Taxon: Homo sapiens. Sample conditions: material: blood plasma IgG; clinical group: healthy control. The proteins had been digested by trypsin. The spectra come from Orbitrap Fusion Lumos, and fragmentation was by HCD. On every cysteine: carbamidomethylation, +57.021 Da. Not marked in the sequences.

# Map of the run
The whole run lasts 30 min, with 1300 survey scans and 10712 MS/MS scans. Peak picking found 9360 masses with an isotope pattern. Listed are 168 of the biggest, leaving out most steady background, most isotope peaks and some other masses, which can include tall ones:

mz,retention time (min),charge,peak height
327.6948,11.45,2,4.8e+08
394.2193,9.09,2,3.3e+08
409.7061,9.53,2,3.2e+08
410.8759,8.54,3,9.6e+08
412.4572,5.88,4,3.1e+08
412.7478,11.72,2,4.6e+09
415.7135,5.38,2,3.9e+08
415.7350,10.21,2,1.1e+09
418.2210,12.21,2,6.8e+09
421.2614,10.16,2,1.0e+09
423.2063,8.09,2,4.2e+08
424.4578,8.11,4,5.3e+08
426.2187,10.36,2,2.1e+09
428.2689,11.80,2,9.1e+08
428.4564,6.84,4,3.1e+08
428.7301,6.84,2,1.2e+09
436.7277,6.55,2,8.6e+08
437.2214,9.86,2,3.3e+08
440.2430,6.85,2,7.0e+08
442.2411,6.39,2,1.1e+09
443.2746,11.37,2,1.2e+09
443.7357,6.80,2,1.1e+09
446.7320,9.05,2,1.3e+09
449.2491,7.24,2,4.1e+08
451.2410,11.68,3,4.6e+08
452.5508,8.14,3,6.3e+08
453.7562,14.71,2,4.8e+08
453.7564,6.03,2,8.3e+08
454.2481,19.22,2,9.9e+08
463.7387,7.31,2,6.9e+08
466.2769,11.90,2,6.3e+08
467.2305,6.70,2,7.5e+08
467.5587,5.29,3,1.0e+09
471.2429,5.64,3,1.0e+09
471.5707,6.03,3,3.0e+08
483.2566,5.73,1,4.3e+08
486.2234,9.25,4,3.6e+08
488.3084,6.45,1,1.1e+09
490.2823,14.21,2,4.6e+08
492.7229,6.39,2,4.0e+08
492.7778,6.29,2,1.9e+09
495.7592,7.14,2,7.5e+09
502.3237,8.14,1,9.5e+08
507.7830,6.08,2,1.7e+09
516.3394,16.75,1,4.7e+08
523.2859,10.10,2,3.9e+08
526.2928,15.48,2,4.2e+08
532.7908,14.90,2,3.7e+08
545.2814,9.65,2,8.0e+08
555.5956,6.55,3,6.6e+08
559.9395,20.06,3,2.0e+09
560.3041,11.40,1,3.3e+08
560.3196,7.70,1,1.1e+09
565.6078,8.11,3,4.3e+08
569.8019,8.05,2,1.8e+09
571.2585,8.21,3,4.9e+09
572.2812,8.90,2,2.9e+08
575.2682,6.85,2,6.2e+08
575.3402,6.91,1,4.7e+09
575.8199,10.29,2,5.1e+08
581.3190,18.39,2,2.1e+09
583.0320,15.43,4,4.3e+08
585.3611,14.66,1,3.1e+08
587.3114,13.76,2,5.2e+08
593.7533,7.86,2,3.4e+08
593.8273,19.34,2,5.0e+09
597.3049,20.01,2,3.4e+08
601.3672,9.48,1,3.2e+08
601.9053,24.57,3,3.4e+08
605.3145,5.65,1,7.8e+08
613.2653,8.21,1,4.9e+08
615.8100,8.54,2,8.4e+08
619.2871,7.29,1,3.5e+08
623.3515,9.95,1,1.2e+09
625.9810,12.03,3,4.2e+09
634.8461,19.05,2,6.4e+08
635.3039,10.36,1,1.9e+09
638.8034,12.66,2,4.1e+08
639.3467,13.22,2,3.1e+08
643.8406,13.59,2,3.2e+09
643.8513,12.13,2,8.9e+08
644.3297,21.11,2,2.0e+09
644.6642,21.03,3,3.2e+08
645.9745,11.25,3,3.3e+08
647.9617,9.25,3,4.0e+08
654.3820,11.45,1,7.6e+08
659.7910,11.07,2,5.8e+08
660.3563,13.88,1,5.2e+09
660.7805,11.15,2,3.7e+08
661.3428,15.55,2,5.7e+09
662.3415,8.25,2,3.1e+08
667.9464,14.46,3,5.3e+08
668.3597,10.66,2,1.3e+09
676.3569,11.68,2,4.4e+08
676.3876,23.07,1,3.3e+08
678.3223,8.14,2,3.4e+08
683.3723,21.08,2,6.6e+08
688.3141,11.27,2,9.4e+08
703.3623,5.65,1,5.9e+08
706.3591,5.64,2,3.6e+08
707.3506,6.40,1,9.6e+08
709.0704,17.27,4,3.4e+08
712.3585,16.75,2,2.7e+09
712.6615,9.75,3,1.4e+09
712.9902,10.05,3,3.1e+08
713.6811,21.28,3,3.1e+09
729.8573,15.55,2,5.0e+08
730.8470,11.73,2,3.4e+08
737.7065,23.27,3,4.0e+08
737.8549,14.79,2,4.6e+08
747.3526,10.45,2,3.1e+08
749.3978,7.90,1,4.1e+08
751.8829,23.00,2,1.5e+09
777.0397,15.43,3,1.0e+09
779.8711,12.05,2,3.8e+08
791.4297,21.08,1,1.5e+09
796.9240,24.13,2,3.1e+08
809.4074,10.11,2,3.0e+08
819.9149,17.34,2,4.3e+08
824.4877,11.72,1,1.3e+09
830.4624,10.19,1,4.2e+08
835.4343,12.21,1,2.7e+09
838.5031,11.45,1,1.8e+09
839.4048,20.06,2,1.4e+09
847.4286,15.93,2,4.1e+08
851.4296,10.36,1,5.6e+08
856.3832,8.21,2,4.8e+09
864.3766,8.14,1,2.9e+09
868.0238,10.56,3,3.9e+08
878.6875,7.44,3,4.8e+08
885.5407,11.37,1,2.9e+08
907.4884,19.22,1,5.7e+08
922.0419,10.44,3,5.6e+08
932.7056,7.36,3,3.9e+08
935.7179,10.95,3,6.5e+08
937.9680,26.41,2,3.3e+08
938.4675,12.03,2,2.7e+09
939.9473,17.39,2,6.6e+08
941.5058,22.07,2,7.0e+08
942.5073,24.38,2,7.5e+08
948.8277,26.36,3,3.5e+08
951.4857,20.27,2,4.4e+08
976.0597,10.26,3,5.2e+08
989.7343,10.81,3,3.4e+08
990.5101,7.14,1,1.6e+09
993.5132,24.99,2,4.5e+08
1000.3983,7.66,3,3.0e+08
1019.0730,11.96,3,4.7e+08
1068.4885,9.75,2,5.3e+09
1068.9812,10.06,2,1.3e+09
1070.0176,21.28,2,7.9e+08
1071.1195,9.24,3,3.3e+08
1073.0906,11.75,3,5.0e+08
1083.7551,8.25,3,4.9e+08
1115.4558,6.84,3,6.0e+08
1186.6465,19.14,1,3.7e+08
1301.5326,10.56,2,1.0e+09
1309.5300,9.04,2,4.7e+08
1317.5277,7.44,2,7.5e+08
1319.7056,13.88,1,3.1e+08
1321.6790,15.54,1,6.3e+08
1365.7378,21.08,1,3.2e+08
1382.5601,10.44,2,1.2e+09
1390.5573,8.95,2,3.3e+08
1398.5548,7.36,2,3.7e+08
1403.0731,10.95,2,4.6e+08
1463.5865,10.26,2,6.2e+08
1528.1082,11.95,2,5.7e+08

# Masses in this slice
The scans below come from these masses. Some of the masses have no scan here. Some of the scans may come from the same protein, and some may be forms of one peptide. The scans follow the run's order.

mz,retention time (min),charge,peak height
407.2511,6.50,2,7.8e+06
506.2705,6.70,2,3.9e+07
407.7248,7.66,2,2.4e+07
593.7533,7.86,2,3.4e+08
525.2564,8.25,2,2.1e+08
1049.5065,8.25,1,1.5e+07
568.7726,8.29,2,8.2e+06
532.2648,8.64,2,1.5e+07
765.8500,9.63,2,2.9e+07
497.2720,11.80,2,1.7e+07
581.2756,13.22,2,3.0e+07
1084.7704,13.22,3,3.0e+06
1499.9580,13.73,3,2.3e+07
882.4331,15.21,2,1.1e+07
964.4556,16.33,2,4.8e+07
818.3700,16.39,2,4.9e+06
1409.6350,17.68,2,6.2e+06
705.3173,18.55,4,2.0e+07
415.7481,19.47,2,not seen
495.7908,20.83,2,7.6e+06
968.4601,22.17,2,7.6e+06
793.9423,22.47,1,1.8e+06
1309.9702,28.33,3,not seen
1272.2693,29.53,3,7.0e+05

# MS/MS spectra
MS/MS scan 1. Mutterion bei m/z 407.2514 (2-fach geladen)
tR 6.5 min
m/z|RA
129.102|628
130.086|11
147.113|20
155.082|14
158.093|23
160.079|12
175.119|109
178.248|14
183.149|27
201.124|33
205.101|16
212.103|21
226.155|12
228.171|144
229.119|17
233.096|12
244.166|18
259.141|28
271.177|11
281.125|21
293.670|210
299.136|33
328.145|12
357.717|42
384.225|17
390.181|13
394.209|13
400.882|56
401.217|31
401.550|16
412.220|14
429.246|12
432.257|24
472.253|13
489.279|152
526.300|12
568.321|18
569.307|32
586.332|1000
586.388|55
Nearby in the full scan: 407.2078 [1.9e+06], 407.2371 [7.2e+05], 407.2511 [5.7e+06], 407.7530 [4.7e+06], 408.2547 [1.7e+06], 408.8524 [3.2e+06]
First choice: VKPGGSLR
Confidence in the match: near certain
Not ruled out: n/a
Fragment annotation:
155.08: PG internal
158.09: y1-NH3
175.12: y1
201.12: SL internal
212.10: PGG internal
226.16: KP internal
228.17: b2
271.18: y2-NH3
293.67: y6^2
299.14: PGGS internal
357.72: y7^2
412.22: PGGSL internal
432.26: y4
472.25: y5-NH3
489.28: y5
526.30: b6
568.32: y6-H2O
569.31: y6-NH3
586.33: y6

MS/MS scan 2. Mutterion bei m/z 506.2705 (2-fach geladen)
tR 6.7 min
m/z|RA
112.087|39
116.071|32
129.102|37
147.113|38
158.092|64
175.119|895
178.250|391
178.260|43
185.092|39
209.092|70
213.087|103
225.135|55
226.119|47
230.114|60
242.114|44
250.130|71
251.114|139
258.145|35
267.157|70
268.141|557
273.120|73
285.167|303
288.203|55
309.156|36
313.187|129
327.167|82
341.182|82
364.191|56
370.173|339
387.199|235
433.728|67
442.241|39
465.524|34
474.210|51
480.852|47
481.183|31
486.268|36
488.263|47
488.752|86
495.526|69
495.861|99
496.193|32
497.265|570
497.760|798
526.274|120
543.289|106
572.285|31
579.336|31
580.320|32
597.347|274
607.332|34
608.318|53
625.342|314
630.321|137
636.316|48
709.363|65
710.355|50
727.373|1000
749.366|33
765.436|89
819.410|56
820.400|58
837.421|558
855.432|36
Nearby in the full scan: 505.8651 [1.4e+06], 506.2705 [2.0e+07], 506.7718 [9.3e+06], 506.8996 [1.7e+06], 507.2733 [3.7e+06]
First choice: QRPSGVPDR
Confidence in the match: near certain
Not ruled out: n/a
Fragment annotation:
112.09: immonium R-NH3
158.09: y1-NH3
175.12: y1
185.09: PS internal
213.09: PD internal
242.11: PSG internal
267.16: b2-H2O
268.14: b2-NH3
273.12: y2-NH3
285.17: b2
341.18: PSGV internal
364.19: y7^2
370.17: y3-NH3
387.20: y3
433.73: y8-NH3^2
442.24: y8^2
486.27: y4
497.27: precursor-H2O^2
497.76: precursor-NH3^2
526.27: b5
543.29: y5
597.35: a6
607.33: b6-H2O
608.32: b6-NH3
625.34: b6
630.32: y6
709.36: y7-H2O
727.37: y7
819.41: b8-H2O
820.40: b8-NH3
837.42: b8

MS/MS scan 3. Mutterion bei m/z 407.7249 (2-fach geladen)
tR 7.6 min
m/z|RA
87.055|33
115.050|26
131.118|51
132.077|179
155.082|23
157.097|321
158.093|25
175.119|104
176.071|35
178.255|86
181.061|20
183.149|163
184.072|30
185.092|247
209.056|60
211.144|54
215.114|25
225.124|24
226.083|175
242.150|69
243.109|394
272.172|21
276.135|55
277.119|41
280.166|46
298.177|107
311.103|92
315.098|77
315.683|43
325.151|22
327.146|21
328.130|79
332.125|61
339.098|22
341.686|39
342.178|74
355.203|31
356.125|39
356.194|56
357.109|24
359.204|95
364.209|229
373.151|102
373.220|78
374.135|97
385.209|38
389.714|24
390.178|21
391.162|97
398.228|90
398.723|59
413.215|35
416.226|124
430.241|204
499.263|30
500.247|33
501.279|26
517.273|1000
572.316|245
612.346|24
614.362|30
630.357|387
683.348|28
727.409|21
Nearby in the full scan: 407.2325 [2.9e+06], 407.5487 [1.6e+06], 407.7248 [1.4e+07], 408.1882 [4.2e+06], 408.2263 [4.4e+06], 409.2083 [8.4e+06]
First choice: SPITPGSR
Confidence in the match: likely
Not ruled out: SPLLNDR - long shot
Fragment annotation under the best match:
155.08: PG internal
157.10: a2
158.09: y1-NH3
175.12: y1
183.15: PI-CO internal
185.09: b2
211.14: PI internal
280.17: b3-H2O
298.18: b3
315.68: y6^2
355.20: y7-H2O^2
364.21: y7^2
398.72: precursor-H2O^2
416.23: y4
499.26: y5-H2O
500.25: y5-NH3
517.27: y5
612.35: y6-H2O
630.36: y6
727.41: y7

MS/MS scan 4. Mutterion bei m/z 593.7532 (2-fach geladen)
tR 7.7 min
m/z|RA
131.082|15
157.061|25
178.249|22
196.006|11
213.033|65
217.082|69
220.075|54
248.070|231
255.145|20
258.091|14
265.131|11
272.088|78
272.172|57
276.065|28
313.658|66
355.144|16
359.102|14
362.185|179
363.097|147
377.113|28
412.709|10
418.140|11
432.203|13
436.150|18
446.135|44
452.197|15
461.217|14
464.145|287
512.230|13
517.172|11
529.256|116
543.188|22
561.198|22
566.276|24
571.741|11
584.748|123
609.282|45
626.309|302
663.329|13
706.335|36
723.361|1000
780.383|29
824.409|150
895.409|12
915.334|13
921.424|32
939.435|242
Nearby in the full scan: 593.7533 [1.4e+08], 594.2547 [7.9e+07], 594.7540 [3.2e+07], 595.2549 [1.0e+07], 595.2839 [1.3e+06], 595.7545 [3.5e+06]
First choice: SCDTPPPCPR
Confidence in the match: near certain
Not ruled out: n/a
Fragment annotation:
217.08: DT internal
220.08: a2
248.07: b2
255.15: y2-NH3
258.09: PC internal
272.17: y2
276.07: CD internal
313.66: y5^2
355.14: PPC internal
359.10: CDT-H2O internal
362.19: y6^2
363.10: b3
377.11: CDT internal
412.71: y7^2
432.20: y3
436.15: a4
446.14: b4-H2O
452.20: PPPC internal
461.22: y8-H2O^2
464.15: b4
512.23: y4-NH3
529.26: y4
543.19: b5-H2O
561.20: b5
584.75: precursor-H2O^2
609.28: y5-NH3
626.31: y5
706.34: y6-NH3
723.36: y6
824.41: y7
915.33: b8
921.42: y8-H2O
939.44: y8

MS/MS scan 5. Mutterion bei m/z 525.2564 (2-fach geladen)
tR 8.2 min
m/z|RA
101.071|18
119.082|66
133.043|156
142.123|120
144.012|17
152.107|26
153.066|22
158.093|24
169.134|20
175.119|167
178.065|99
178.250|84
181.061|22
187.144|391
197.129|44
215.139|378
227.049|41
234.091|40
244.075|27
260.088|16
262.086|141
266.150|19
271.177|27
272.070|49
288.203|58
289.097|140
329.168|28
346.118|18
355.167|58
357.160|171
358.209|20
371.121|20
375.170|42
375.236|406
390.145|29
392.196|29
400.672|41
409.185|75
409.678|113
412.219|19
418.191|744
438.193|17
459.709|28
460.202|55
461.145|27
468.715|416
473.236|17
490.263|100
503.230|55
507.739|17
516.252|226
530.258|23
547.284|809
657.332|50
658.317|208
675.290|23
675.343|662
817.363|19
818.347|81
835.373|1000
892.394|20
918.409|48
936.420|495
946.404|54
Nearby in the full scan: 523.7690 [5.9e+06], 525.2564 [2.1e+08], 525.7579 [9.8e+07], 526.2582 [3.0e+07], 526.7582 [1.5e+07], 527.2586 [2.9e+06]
First choice: ITCQGDSLR
Confidence in the match: near certain
Not ruled out: n/a
Fragment annotation:
101.07: immonium Q
133.04: immonium C(cam)
158.09: y1-NH3
175.12: y1
187.14: a2
197.13: b2-H2O
215.14: b2
234.09: TC-CO internal
244.08: TC-H2O internal
260.09: GDS internal
262.09: TC internal
271.18: y2-NH3
288.20: y2
289.10: CQ internal
329.17: y6-H2O^2
346.12: CQG internal
357.16: b3-H2O
358.21: y3-NH3
375.17: b3
375.24: y3
390.15: TCQ internal
409.19: y7-H2O^2
409.68: y7-NH3^2
418.19: y7^2
459.71: y8-H2O^2
460.20: y8-NH3^2
461.15: CQGD internal
468.72: y8^2
473.24: y4-NH3
490.26: y4
503.23: b4
516.25: precursor-H2O^2
530.26: y5-NH3
547.28: y5
657.33: y6-H2O
658.32: y6-NH3
675.34: y6
817.36: y7-H2O
818.35: y7-NH3
835.37: y7
918.41: y8-H2O
936.42: y8

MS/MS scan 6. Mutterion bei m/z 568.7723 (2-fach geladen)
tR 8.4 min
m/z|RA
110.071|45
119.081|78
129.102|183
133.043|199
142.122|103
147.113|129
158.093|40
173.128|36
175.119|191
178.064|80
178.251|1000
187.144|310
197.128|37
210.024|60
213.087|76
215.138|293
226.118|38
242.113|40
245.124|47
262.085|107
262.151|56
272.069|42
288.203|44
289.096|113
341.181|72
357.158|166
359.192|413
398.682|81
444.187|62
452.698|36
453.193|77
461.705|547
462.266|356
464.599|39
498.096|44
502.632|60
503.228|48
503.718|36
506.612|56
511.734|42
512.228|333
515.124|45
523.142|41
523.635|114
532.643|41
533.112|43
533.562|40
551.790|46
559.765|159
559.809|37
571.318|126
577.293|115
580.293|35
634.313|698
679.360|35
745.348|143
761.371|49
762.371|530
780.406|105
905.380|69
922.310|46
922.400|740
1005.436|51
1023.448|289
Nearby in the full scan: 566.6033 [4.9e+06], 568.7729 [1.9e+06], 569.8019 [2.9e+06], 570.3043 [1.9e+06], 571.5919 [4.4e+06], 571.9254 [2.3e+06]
Compared with scan 5, this peptide measures about 87.03 Da heavier. The peaks in common include that scan's b2 and b4. Shifted by that mass: that scan's y1 to 262.15 (y2 here), y3 to 462.27 (y4 here), y4 to 577.29 (y5 here), y5 to 634.31 (y6 here), y6 to 762.37 (y7 here).
First choice: ITCQGDSLRS
Confidence in the match: near certain
Not ruled out: n/a
Fragment annotation:
133.04: immonium C(cam)
187.14: a2
197.13: b2-H2O
215.14: b2
245.12: y2-NH3
262.09: TC internal
262.15: y2
289.10: CQ internal
357.16: b3-H2O
452.70: y8-H2O^2
453.19: y8-NH3^2
461.71: y8^2
462.27: y4
503.23: b4
503.72: y9-NH3^2
512.23: y9^2
559.77: precursor-H2O^2
577.29: y5
634.31: y6
745.35: y7-NH3
762.37: y7
905.38: y8-NH3
922.40: y8
1005.44: y9-H2O
1023.45: y9

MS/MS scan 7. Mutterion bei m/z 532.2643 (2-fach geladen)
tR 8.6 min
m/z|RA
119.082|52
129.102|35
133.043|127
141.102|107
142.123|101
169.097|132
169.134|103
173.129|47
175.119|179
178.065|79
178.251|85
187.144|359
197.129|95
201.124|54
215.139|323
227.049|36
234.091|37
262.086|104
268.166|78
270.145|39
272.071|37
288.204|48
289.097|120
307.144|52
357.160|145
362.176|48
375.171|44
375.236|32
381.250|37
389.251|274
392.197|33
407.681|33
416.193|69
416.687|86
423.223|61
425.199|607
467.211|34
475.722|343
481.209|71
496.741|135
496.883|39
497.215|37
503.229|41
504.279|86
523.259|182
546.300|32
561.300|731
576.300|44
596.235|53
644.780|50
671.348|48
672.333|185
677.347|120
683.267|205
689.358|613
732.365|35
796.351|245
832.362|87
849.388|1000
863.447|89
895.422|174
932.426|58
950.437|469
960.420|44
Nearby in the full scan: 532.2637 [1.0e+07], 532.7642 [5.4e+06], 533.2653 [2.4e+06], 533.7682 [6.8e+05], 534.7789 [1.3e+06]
First choice: no peptide assigned

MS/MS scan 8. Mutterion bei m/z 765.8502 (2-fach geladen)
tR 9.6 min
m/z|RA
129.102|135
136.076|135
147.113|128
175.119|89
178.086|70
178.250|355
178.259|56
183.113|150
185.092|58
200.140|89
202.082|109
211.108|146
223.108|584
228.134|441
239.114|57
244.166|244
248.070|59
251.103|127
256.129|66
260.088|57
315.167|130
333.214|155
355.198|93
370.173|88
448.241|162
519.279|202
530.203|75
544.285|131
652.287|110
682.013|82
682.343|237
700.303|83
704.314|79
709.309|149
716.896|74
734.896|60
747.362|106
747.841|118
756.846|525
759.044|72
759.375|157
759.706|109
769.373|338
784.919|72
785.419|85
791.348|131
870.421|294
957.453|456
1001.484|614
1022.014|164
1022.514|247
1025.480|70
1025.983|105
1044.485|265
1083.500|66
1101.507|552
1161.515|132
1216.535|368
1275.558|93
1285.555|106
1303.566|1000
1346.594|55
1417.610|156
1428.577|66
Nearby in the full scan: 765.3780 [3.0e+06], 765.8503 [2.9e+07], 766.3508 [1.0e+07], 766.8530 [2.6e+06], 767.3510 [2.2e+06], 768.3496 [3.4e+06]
First choice: INSDGSSTSYADSVK
Confidence in the match: near certain
Not ruled out: n/a
Fragment annotation:
129.10: y1-H2O
136.08: immonium Y
147.11: y1
200.14: a2
202.08: NS internal
211.11: b2-NH3
223.11: SY-CO internal
228.13: b2
251.10: SY internal
260.09: SDG internal
315.17: b3
333.21: y3
448.24: y4
519.28: y5
652.29: y13^2
682.34: y6
700.30: y14-H2O^2
709.31: y14^2
756.85: precursor-H2O^2
769.37: y7
870.42: y8
957.45: y9
1044.49: y10
1083.50: y11-H2O
1101.51: y11
1216.54: y12
1285.56: y13-H2O
1303.57: y13
1417.61: y14

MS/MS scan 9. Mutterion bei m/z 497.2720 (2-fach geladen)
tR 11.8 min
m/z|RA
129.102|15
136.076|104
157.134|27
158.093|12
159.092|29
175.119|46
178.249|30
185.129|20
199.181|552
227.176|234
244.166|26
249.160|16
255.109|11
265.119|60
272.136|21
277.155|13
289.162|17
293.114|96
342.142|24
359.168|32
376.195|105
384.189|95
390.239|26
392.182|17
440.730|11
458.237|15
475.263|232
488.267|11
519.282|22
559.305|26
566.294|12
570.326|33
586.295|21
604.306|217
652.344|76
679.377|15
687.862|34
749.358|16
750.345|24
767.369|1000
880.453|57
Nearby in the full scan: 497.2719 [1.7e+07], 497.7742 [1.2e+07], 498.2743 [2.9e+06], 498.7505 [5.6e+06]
First choice: LIYEVSNR
Confidence in the match: near certain
Not ruled out: n/a
Fragment annotation:
136.08: immonium Y
158.09: y1-NH3
175.12: y1
199.18: a2
227.18: b2
249.16: IY-CO internal
265.12: YE-CO internal
272.14: y2-NH3
277.16: IY internal
289.16: y2
293.11: YE internal
359.17: y3-NH3
376.20: y3
384.19: y6^2
390.24: b3
392.18: YEV internal
440.73: y7^2
458.24: y4-NH3
475.26: y4
488.27: precursor-H2O^2
519.28: b4
586.30: y5-H2O
604.31: y5
749.36: y6-H2O
750.35: y6-NH3
767.37: y6
880.45: y7

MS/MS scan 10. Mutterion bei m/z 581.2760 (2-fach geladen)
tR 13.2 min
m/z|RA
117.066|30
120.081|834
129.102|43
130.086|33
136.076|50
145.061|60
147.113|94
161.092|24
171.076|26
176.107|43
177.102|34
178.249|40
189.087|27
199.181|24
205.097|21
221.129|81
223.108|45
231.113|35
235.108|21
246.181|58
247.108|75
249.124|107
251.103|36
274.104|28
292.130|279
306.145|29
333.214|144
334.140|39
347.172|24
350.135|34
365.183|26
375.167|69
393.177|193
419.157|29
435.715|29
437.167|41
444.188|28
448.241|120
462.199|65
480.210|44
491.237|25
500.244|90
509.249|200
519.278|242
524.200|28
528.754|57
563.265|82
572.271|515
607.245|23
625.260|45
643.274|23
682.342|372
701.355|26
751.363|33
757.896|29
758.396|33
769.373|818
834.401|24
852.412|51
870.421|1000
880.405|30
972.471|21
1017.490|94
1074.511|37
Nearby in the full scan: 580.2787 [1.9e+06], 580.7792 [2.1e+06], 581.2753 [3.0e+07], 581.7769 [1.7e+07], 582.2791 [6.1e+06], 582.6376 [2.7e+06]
First choice: GGTTYYADSVK
Confidence in the match: near certain
Not ruled out: n/a
Fragment annotation:
129.10: y1-H2O
130.09: y1-NH3
136.08: immonium Y
147.11: y1
246.18: y2
274.10: ADS internal
333.21: y3
350.14: YAD internal
437.17: YADS internal
448.24: y4
462.20: b5-H2O
480.21: b5
519.28: y5
572.27: precursor-H2O^2
625.26: b6-H2O
643.27: b6
682.34: y6

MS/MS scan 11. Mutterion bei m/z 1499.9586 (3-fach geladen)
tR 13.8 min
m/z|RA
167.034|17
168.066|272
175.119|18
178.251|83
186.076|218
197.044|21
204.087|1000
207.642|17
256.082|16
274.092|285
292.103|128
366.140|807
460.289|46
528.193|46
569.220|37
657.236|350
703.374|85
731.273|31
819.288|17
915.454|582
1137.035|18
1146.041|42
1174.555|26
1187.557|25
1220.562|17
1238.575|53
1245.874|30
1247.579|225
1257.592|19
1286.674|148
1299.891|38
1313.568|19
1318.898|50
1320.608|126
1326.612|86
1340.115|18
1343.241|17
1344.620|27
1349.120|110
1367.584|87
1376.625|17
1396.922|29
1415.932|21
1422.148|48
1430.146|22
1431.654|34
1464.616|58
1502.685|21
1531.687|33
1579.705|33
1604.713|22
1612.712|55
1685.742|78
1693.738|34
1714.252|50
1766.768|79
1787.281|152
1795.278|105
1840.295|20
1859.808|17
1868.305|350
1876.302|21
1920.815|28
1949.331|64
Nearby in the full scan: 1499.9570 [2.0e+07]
First choice: no confident match

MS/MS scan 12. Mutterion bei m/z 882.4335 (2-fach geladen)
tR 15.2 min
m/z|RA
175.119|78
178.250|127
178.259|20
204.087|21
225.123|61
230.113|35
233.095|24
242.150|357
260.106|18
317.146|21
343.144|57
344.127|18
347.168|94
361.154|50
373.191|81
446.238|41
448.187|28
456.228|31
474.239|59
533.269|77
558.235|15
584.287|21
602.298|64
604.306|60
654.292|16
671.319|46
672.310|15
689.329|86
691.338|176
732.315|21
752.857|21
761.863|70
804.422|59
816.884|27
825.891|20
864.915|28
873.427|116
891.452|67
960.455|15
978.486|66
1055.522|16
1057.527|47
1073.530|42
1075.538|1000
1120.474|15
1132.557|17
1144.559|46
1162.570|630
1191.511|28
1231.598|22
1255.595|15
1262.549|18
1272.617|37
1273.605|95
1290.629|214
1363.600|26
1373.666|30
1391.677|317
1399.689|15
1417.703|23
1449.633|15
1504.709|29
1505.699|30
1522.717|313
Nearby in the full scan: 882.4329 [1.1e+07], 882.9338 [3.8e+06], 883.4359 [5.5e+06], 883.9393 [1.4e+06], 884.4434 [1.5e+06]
First choice: IQMTQSPSSLSASVGDR
Confidence in the match: near certain
Not ruled out: n/a
Fragment annotation:
175.12: y1
225.12: b2-NH3
230.11: TQ internal
233.10: MT internal
242.15: b2
260.11: QM internal
317.15: TQS internal
343.14: QMT-H2O internal
347.17: y3
361.15: QMT internal
373.19: b3
446.24: y4
448.19: MTQS internal
456.23: b4-H2O
474.24: b4
533.27: y5
584.29: b5-H2O
602.30: b5
604.31: y6
671.32: b6-H2O
689.33: b6
691.34: y7
752.86: y15-H2O^2
761.86: y15^2
804.42: y8
816.88: y16-H2O^2
825.89: y16^2
891.45: y9
960.46: b9
978.49: y10
1055.52: b10-H2O
1057.53: y11-H2O
1073.53: b10
1075.54: y11
1144.56: y12-H2O
1162.57: y12
1231.60: b12
1272.62: y13-H2O
1273.61: y13-NH3
1290.63: y13
1373.67: y14-H2O
1391.68: y14
1399.69: b14-H2O
1417.70: b14
1504.71: y15-H2O
1505.70: y15-NH3
1522.72: y15

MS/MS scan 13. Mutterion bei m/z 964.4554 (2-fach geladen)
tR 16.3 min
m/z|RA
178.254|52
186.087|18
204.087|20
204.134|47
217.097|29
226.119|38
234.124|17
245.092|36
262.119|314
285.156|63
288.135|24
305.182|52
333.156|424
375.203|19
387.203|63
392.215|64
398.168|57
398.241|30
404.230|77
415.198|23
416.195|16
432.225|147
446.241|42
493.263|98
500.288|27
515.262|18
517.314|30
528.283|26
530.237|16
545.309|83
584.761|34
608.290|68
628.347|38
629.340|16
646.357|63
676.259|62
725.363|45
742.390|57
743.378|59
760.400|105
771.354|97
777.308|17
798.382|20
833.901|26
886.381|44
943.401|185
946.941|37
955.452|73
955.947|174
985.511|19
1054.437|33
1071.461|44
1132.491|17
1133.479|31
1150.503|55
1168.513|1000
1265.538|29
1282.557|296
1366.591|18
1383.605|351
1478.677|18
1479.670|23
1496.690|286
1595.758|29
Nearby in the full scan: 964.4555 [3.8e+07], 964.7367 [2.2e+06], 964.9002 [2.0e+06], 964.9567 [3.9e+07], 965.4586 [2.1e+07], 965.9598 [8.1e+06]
First choice: FNAVLTNPQGDYDTSTGK
Confidence in the match: near certain
Not ruled out: n/a
Fragment annotation:
186.09: NA internal
204.13: y2
226.12: PQ internal
234.12: a2
245.09: b2-NH3
262.12: b2
285.16: NAV internal
305.18: y3
333.16: b3
392.22: y4
398.17: PQGD internal
398.24: NAVL internal
404.23: a4
415.20: b4-NH3
432.23: b4
493.26: y5
517.31: a5
528.28: b5-NH3
545.31: b5
584.76: y11^2
608.29: y6
628.35: b6-H2O
646.36: b6
676.26: PQGDYD internal
742.39: b7-H2O
743.38: b7-NH3
760.40: b7
771.35: y7
798.38: y15^2
833.90: y16^2
886.38: y8
943.40: y9
955.45: precursor-H2O^2
955.95: precursor-NH3^2
985.51: b9
1054.44: y10-NH3
1071.46: y10
1150.50: y11-H2O
1168.51: y11
1265.54: y12-NH3
1282.56: y12
1383.61: y13
1478.68: y14-H2O
1479.67: y14-NH3
1496.69: y14
1595.76: y15

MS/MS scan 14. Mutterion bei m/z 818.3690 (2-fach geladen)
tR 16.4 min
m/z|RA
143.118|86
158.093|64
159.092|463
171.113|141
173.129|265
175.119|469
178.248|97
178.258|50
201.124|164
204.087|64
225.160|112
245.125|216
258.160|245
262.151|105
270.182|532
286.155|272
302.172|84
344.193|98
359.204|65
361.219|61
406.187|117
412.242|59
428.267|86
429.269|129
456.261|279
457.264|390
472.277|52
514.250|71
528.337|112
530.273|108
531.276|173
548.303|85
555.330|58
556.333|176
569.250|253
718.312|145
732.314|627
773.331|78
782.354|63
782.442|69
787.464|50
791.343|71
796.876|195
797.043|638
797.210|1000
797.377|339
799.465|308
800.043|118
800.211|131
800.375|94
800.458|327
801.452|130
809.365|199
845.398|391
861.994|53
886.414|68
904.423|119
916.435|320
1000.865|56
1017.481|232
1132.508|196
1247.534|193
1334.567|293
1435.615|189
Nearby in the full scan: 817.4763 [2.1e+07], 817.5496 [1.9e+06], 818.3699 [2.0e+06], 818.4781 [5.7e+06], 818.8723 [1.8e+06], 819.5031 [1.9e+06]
First choice: not identified

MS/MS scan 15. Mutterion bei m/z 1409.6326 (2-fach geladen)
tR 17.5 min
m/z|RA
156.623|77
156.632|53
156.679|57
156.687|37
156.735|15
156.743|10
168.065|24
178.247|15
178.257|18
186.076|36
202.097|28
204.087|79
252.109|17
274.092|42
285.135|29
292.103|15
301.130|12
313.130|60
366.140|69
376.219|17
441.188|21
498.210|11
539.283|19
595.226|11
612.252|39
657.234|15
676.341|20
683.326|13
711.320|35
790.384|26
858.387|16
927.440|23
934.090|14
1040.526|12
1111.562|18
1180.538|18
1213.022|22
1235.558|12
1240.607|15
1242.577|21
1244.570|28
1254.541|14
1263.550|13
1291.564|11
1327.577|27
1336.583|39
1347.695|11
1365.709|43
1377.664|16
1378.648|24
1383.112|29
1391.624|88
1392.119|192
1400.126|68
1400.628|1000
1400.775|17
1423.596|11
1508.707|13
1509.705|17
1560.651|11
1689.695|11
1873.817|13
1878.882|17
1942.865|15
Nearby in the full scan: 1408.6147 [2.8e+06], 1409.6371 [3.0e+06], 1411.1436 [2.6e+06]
First choice: W[+15.9949]QEGNVFSCSVMHEALHNHYTQK
Confidence in the match: likely
Not ruled out: n/a
Fragment annotation:
252.11: HN internal
301.13: HY internal
313.13: b2-H2O
376.22: y3
539.28: y4
676.34: y5
790.38: y6
927.44: y7
1040.53: y8
1111.56: y9
1213.02: b20-H2O^2
1235.56: y21-H2O^2
1240.61: y10
1244.57: y21^2
1263.55: b21-H2O^2
1327.58: b22-H2O^2
1336.58: b22^2
1377.66: y11
1400.63: precursor-H2O^2
1508.71: y12
1509.71: y12 isotope

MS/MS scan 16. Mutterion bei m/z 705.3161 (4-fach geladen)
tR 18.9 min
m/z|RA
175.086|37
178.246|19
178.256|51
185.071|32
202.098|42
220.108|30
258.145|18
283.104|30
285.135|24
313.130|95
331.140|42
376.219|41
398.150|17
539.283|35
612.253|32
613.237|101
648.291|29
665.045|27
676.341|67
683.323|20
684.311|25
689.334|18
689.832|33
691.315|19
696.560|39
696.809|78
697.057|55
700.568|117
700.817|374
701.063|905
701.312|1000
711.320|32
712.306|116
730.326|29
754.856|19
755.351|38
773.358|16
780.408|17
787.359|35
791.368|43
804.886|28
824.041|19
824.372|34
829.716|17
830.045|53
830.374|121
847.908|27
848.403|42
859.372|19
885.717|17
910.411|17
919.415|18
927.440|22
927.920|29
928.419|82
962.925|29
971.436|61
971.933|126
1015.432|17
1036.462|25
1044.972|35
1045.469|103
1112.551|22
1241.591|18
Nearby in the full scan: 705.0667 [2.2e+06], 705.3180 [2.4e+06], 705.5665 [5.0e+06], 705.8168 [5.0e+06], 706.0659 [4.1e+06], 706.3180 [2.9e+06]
First choice: W[+15.9949]QEGNVFSCSVMHEALHNHYTQK
Confidence in the match: likely
Not ruled out: n/a
Fragment annotation:
175.09: a1
258.15: y2-NH3
313.13: b2-H2O
331.14: b2
376.22: y3
398.15: MHE internal
539.28: y4
613.24: b5-H2O
676.34: y5
689.33: y11^2
700.82: precursor-H2O^4
701.06: precursor-NH3^4
701.31: precursor-NH3^4 isotope
712.31: b6-H2O
754.86: y12^2
773.36: y6-NH3
830.05: y21^3
830.37: y21^3 isotope
847.91: y14^2
848.40: y14^2 isotope
859.37: b7-H2O
910.41: y7-NH3
919.42: y15-NH3^2
927.44: y7
927.92: y15^2
962.93: y16-NH3^2
971.44: y16^2
971.93: y16^2 isotope
1036.46: y17-NH3^2
1044.97: y17^2

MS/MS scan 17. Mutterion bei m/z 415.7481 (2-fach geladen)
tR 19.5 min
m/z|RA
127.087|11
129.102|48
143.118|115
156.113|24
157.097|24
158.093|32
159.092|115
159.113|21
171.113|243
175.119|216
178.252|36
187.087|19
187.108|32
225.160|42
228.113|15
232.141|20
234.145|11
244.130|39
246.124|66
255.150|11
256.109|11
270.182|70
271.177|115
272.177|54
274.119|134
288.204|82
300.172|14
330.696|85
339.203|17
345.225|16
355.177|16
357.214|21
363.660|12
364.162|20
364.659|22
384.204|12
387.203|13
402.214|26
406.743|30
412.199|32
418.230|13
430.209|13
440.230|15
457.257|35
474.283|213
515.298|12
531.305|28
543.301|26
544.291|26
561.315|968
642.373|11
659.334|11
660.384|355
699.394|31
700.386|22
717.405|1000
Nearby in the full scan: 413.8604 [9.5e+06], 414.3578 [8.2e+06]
First choice: no confident match

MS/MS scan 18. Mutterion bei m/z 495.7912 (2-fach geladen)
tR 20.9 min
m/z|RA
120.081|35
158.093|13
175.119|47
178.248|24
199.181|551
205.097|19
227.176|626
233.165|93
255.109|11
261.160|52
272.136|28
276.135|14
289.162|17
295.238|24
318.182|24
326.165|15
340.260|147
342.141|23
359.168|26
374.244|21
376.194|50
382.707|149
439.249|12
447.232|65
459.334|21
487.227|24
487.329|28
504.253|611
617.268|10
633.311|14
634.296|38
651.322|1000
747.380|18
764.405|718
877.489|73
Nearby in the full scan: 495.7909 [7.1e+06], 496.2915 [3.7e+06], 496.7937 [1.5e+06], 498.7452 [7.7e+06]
First choice: LLSLGM[+15.9949]KGR
Confidence in the match: long shot
Not ruled out: n/a
Fragment annotation:
158.09: y1-NH3
175.12: y1
199.18: a2
227.18: b2
276.14: M[+15.9949]K internal
382.71: y7^2
439.25: y8^2
747.38: y7-NH3
764.41: y7
877.49: y8

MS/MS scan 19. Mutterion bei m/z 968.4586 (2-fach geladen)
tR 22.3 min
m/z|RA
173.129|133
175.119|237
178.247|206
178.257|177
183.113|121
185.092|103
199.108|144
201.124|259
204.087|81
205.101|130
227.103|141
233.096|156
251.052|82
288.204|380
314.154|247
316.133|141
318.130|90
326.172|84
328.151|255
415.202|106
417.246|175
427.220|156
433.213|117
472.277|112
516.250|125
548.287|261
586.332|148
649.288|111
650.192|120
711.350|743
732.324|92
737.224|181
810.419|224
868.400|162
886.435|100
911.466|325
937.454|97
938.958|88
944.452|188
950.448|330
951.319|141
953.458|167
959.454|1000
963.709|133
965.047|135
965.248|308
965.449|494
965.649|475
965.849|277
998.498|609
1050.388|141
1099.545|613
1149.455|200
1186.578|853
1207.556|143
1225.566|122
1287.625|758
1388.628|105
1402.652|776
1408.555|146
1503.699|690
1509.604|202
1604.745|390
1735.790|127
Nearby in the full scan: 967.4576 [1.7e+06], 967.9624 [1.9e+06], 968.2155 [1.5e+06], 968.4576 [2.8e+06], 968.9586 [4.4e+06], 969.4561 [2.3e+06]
First choice: unidentified

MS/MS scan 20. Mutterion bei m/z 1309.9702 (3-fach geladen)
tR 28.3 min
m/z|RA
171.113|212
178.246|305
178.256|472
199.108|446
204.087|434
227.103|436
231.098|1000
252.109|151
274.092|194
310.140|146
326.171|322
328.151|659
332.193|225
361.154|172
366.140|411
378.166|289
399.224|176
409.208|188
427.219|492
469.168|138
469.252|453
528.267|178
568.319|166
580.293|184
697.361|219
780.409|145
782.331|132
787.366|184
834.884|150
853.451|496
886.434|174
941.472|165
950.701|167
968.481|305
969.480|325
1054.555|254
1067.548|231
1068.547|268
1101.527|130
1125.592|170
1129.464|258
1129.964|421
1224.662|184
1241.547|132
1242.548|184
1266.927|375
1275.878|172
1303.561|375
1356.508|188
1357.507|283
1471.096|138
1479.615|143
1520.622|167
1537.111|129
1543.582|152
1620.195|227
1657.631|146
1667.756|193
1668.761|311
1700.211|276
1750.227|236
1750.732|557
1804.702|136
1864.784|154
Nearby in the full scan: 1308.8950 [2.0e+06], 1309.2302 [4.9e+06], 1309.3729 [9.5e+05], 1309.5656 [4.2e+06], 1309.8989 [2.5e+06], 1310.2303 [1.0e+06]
First choice: LQVGEEVWLAVNDYYDM[+15.9949]VGIQGSDSVFSGFLLFPD picked at isotope +2
Confidence in the match: toss-up
Not ruled out: n/a
Fragment annotation:
231.10: y2
378.17: y3
941.47: b8
1054.56: b9
1125.59: b10
1224.66: b11

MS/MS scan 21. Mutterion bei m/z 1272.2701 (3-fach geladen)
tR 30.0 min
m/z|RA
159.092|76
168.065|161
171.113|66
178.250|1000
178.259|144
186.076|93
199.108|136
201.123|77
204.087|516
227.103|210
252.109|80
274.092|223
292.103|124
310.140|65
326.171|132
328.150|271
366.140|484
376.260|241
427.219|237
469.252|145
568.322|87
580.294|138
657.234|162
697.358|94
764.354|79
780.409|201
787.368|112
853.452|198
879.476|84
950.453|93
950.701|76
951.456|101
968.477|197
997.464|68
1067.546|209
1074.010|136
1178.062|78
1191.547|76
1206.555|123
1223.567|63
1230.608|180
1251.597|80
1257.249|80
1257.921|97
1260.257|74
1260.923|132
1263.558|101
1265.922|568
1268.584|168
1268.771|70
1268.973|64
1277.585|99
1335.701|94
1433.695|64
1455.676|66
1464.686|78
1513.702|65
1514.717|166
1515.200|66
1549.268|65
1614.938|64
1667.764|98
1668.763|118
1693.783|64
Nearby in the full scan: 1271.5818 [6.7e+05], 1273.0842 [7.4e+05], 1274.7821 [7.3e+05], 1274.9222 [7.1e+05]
First choice: TPEVTCVVVDVSHEDPEVQ[+0.9840]FKWYVDGVEVHNAK picked at isotope +2
Confidence in the match: likely
Not ruled out: TPEVTCVVVDVSHEDPEVQFKWYVDGVEVHNAK picked at isotope +3 - long shot
Fragment annotation under the best match:
159.09: immonium W
171.11: a2
199.11: b2
201.12: y2-NH3
310.14: b3-H2O
326.17: PEV internal
328.15: b3
427.22: b4
469.25: y4
568.32: y5
697.36: y6
787.37: b7
853.45: y8
951.46: y9-NH3
968.48: y9
1067.55: y10
1230.61: y11
1265.92: precursor-NH3^3
1455.68: y25-NH3^2
1667.76: b15
1668.76: b15 isotope
1693.78: y29^2

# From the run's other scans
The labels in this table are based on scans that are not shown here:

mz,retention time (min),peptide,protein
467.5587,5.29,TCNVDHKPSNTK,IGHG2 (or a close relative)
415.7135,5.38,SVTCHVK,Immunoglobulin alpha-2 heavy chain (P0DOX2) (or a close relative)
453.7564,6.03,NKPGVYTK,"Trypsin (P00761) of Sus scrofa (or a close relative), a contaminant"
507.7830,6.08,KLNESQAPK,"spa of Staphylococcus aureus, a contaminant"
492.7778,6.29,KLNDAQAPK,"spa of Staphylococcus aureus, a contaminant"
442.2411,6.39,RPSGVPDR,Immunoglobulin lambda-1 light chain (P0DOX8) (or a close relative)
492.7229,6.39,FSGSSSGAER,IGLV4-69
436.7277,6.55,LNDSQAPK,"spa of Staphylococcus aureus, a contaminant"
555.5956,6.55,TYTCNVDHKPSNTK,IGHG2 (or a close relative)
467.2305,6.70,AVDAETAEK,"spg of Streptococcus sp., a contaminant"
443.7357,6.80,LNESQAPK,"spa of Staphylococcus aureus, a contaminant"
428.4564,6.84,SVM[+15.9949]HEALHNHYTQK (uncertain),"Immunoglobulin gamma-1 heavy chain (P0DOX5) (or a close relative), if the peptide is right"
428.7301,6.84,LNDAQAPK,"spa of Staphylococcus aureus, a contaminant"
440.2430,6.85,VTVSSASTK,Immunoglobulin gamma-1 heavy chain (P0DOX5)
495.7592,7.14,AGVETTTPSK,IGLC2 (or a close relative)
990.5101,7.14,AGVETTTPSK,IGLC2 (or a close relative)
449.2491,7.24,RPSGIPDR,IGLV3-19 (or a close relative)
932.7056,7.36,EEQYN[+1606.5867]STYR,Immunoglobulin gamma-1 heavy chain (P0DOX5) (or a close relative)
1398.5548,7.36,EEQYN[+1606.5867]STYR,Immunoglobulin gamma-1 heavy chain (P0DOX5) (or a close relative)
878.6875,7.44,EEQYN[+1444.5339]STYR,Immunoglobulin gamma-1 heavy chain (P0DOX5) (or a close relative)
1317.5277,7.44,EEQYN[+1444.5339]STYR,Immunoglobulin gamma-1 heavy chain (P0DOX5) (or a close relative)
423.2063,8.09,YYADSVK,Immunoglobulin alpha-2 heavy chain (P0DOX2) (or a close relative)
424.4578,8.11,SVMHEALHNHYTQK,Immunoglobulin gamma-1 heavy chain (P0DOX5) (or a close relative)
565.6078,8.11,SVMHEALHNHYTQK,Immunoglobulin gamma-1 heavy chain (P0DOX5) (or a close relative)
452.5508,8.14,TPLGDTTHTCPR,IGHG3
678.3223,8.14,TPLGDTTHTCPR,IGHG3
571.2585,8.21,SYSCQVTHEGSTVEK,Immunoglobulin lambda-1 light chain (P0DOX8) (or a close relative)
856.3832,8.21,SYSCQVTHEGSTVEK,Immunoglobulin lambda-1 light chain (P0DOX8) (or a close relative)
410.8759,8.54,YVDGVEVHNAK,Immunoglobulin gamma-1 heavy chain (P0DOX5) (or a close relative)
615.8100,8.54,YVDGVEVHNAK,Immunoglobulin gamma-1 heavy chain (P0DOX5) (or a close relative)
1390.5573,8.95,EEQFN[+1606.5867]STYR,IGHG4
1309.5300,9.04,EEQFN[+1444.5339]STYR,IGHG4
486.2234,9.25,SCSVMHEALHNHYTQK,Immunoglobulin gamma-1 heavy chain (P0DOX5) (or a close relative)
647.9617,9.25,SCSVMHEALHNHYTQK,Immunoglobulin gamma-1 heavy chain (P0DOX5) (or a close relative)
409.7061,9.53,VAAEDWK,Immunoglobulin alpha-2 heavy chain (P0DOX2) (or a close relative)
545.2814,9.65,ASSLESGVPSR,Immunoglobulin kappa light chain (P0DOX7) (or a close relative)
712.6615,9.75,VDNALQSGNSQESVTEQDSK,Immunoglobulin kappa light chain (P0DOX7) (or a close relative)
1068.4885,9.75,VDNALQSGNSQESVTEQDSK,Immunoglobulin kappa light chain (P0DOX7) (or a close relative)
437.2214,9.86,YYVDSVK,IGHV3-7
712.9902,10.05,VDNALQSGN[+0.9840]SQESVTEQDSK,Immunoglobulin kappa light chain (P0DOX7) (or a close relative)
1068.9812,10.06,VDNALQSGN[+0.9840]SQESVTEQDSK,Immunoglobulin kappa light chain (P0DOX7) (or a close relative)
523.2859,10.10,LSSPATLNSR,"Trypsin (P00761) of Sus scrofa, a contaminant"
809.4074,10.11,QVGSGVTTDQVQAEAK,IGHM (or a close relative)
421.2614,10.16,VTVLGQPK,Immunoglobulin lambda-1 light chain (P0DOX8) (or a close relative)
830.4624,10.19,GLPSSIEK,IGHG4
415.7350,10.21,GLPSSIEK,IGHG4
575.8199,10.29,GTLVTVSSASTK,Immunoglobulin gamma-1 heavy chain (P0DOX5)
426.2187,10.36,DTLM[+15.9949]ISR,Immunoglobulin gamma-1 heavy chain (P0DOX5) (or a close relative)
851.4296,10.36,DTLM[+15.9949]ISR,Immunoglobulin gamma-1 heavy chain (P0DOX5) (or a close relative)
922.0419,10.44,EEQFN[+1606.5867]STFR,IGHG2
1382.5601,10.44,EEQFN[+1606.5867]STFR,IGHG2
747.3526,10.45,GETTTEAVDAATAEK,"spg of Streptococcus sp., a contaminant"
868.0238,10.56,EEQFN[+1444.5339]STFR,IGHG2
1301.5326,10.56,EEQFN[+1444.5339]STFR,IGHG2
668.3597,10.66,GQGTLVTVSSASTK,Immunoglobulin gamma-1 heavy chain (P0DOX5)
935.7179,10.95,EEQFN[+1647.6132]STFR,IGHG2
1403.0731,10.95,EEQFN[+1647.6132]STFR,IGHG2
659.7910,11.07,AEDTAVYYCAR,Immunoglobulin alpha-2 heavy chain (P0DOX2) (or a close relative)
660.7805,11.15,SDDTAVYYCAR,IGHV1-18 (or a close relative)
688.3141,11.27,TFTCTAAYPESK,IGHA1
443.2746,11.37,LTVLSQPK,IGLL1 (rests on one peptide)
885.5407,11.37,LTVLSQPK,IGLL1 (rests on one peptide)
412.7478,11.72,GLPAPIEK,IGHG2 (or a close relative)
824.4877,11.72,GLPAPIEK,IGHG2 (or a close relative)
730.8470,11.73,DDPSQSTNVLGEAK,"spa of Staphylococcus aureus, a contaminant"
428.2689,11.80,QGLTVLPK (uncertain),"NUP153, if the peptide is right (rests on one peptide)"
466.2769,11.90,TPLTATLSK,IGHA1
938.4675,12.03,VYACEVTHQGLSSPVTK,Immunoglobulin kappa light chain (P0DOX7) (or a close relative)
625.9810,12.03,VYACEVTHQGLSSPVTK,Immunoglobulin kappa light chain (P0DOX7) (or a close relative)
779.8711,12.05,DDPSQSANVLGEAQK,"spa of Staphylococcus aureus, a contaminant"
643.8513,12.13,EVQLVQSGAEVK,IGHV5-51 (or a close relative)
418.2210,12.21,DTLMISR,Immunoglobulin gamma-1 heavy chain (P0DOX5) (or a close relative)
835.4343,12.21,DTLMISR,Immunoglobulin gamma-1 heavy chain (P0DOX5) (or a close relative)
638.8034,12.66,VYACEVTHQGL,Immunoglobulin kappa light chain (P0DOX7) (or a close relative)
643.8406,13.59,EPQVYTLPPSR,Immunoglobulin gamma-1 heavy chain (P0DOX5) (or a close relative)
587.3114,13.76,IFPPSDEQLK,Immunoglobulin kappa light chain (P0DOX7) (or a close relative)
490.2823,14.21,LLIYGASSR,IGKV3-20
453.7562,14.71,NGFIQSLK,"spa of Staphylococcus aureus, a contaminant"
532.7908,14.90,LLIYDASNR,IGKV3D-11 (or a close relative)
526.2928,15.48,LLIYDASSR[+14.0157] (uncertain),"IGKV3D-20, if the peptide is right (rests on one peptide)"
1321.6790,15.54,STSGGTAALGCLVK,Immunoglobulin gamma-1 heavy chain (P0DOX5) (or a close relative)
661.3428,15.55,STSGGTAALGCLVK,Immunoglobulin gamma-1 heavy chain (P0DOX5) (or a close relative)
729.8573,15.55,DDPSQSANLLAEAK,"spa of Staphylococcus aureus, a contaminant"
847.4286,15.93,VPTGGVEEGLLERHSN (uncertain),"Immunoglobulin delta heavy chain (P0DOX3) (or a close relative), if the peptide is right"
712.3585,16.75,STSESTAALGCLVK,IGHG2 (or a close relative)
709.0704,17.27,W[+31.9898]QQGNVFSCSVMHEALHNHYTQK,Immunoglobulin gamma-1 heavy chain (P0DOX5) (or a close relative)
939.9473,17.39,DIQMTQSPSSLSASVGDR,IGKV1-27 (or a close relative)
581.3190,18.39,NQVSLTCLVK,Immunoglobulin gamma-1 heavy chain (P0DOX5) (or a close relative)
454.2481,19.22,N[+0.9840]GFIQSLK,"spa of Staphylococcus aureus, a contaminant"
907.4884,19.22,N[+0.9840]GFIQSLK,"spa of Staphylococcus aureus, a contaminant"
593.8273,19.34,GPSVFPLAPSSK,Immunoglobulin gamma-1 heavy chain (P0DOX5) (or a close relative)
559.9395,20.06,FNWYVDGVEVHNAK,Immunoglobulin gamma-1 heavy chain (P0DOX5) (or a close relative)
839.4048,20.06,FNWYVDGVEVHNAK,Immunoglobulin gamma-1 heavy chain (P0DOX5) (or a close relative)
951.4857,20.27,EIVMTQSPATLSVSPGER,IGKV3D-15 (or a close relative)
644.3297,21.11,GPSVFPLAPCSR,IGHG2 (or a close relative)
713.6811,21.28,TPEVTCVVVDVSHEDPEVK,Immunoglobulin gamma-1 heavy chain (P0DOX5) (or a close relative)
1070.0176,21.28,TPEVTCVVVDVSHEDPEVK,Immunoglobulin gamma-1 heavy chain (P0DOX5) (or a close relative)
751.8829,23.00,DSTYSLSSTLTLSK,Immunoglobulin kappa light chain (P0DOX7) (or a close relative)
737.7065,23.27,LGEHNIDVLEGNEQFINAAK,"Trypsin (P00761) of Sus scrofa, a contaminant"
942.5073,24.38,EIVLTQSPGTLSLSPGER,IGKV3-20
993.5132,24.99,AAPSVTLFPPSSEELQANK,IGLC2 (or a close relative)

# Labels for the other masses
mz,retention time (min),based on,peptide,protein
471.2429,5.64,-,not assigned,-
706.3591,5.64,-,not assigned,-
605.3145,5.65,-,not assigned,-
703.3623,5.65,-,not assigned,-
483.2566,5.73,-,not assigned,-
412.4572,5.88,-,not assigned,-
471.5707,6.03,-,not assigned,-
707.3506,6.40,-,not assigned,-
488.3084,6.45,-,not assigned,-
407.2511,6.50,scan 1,VKPGGSLR,IGHV3-21 (or a close relative)
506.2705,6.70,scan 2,QRPSGVPDR,IGLV1-44 (or a close relative)
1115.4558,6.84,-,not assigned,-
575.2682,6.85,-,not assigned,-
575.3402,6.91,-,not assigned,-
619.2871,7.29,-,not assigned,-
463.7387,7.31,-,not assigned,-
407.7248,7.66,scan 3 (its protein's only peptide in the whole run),SPITPGSR (uncertain),"KCNC3, if the peptide is right (rests on one peptide)"
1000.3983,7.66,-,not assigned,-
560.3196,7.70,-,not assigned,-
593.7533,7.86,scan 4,SCDTPPPCPR,IGHG3
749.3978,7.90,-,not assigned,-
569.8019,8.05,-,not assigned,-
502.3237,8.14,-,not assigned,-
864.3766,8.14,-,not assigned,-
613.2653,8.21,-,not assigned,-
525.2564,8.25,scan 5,ITCQGDSLR,IGLV3-19
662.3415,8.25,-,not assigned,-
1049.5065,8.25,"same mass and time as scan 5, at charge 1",ITCQGDSLR,IGLV3-19
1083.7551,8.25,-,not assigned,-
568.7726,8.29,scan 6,ITCQGDSLRS,IGLV3-19
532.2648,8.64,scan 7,not assigned,-
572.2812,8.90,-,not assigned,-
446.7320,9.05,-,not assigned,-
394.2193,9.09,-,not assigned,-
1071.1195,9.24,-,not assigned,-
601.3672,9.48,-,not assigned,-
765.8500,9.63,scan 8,INSDGSSTSYADSVK,IGHV3-74
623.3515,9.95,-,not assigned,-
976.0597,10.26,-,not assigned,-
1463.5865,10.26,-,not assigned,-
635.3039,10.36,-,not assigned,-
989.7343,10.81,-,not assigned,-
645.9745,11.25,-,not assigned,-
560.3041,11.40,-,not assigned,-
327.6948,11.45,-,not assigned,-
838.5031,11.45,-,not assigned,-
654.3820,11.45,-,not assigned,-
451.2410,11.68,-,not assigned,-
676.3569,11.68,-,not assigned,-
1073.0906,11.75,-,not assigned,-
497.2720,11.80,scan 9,LIYEVSNR,IGKV2D-29 (or a close relative)
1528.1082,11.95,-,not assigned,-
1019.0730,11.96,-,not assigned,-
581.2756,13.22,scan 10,GGTTYYADSVK,Immunoglobulin alpha-2 heavy chain (P0DOX2)
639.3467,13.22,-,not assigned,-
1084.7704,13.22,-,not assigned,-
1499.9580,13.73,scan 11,not assigned,-
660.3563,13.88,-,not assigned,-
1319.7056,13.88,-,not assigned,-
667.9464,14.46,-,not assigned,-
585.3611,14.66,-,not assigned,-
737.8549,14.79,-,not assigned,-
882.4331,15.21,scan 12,IQMTQSPSSLSASVGDR,IGKV1-27 (or a close relative)
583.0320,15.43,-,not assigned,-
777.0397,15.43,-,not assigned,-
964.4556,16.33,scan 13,FNAVLTNPQGDYDTSTGK,C1QC
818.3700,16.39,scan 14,not assigned,-
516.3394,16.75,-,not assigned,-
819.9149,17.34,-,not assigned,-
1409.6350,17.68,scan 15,W[+15.9949]QEGNVFSCSVMHEALHNHYTQK (uncertain),"IGHG4, if the peptide is right"
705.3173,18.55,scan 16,W[+15.9949]QEGNVFSCSVMHEALHNHYTQK (uncertain),"IGHG4, if the peptide is right"
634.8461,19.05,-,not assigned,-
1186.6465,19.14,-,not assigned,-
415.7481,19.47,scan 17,not assigned,-
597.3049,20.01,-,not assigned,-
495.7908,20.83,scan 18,LLSLGM[+15.9949]KGR (only a guess),-
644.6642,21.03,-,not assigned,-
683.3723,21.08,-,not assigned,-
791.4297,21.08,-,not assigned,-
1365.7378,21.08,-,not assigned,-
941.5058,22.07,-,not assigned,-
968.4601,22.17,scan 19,not assigned,-
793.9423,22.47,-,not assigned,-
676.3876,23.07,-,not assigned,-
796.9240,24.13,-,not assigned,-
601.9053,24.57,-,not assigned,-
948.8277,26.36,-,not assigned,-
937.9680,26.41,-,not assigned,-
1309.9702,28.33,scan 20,LQVGEEVWLAVNDYYDM[+15.9949]VGIQGSDSVFSGFLLFPD picked at isotope +2 (uncertain),"C1QC, if the peptide is right"
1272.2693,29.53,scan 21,TPEVTCVVVDVSHEDPEVQ[+0.9840]FKWYVDGVEVHNAK picked at isotope +2 (uncertain),IGHG3

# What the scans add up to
- Scans 4 and 21: 2 peptides of Immunoglobulin heavy constant gamma 3 (IGHG3, P01860). These scans cover residues 119-128 and 186-218 of its 446 residues.
- Scans 5 and 6: 2 peptides of Immunoglobulin lambda variable 3-19 (IGLV3-19, P01714). These scans cover residues 39-48 of its 112 residues.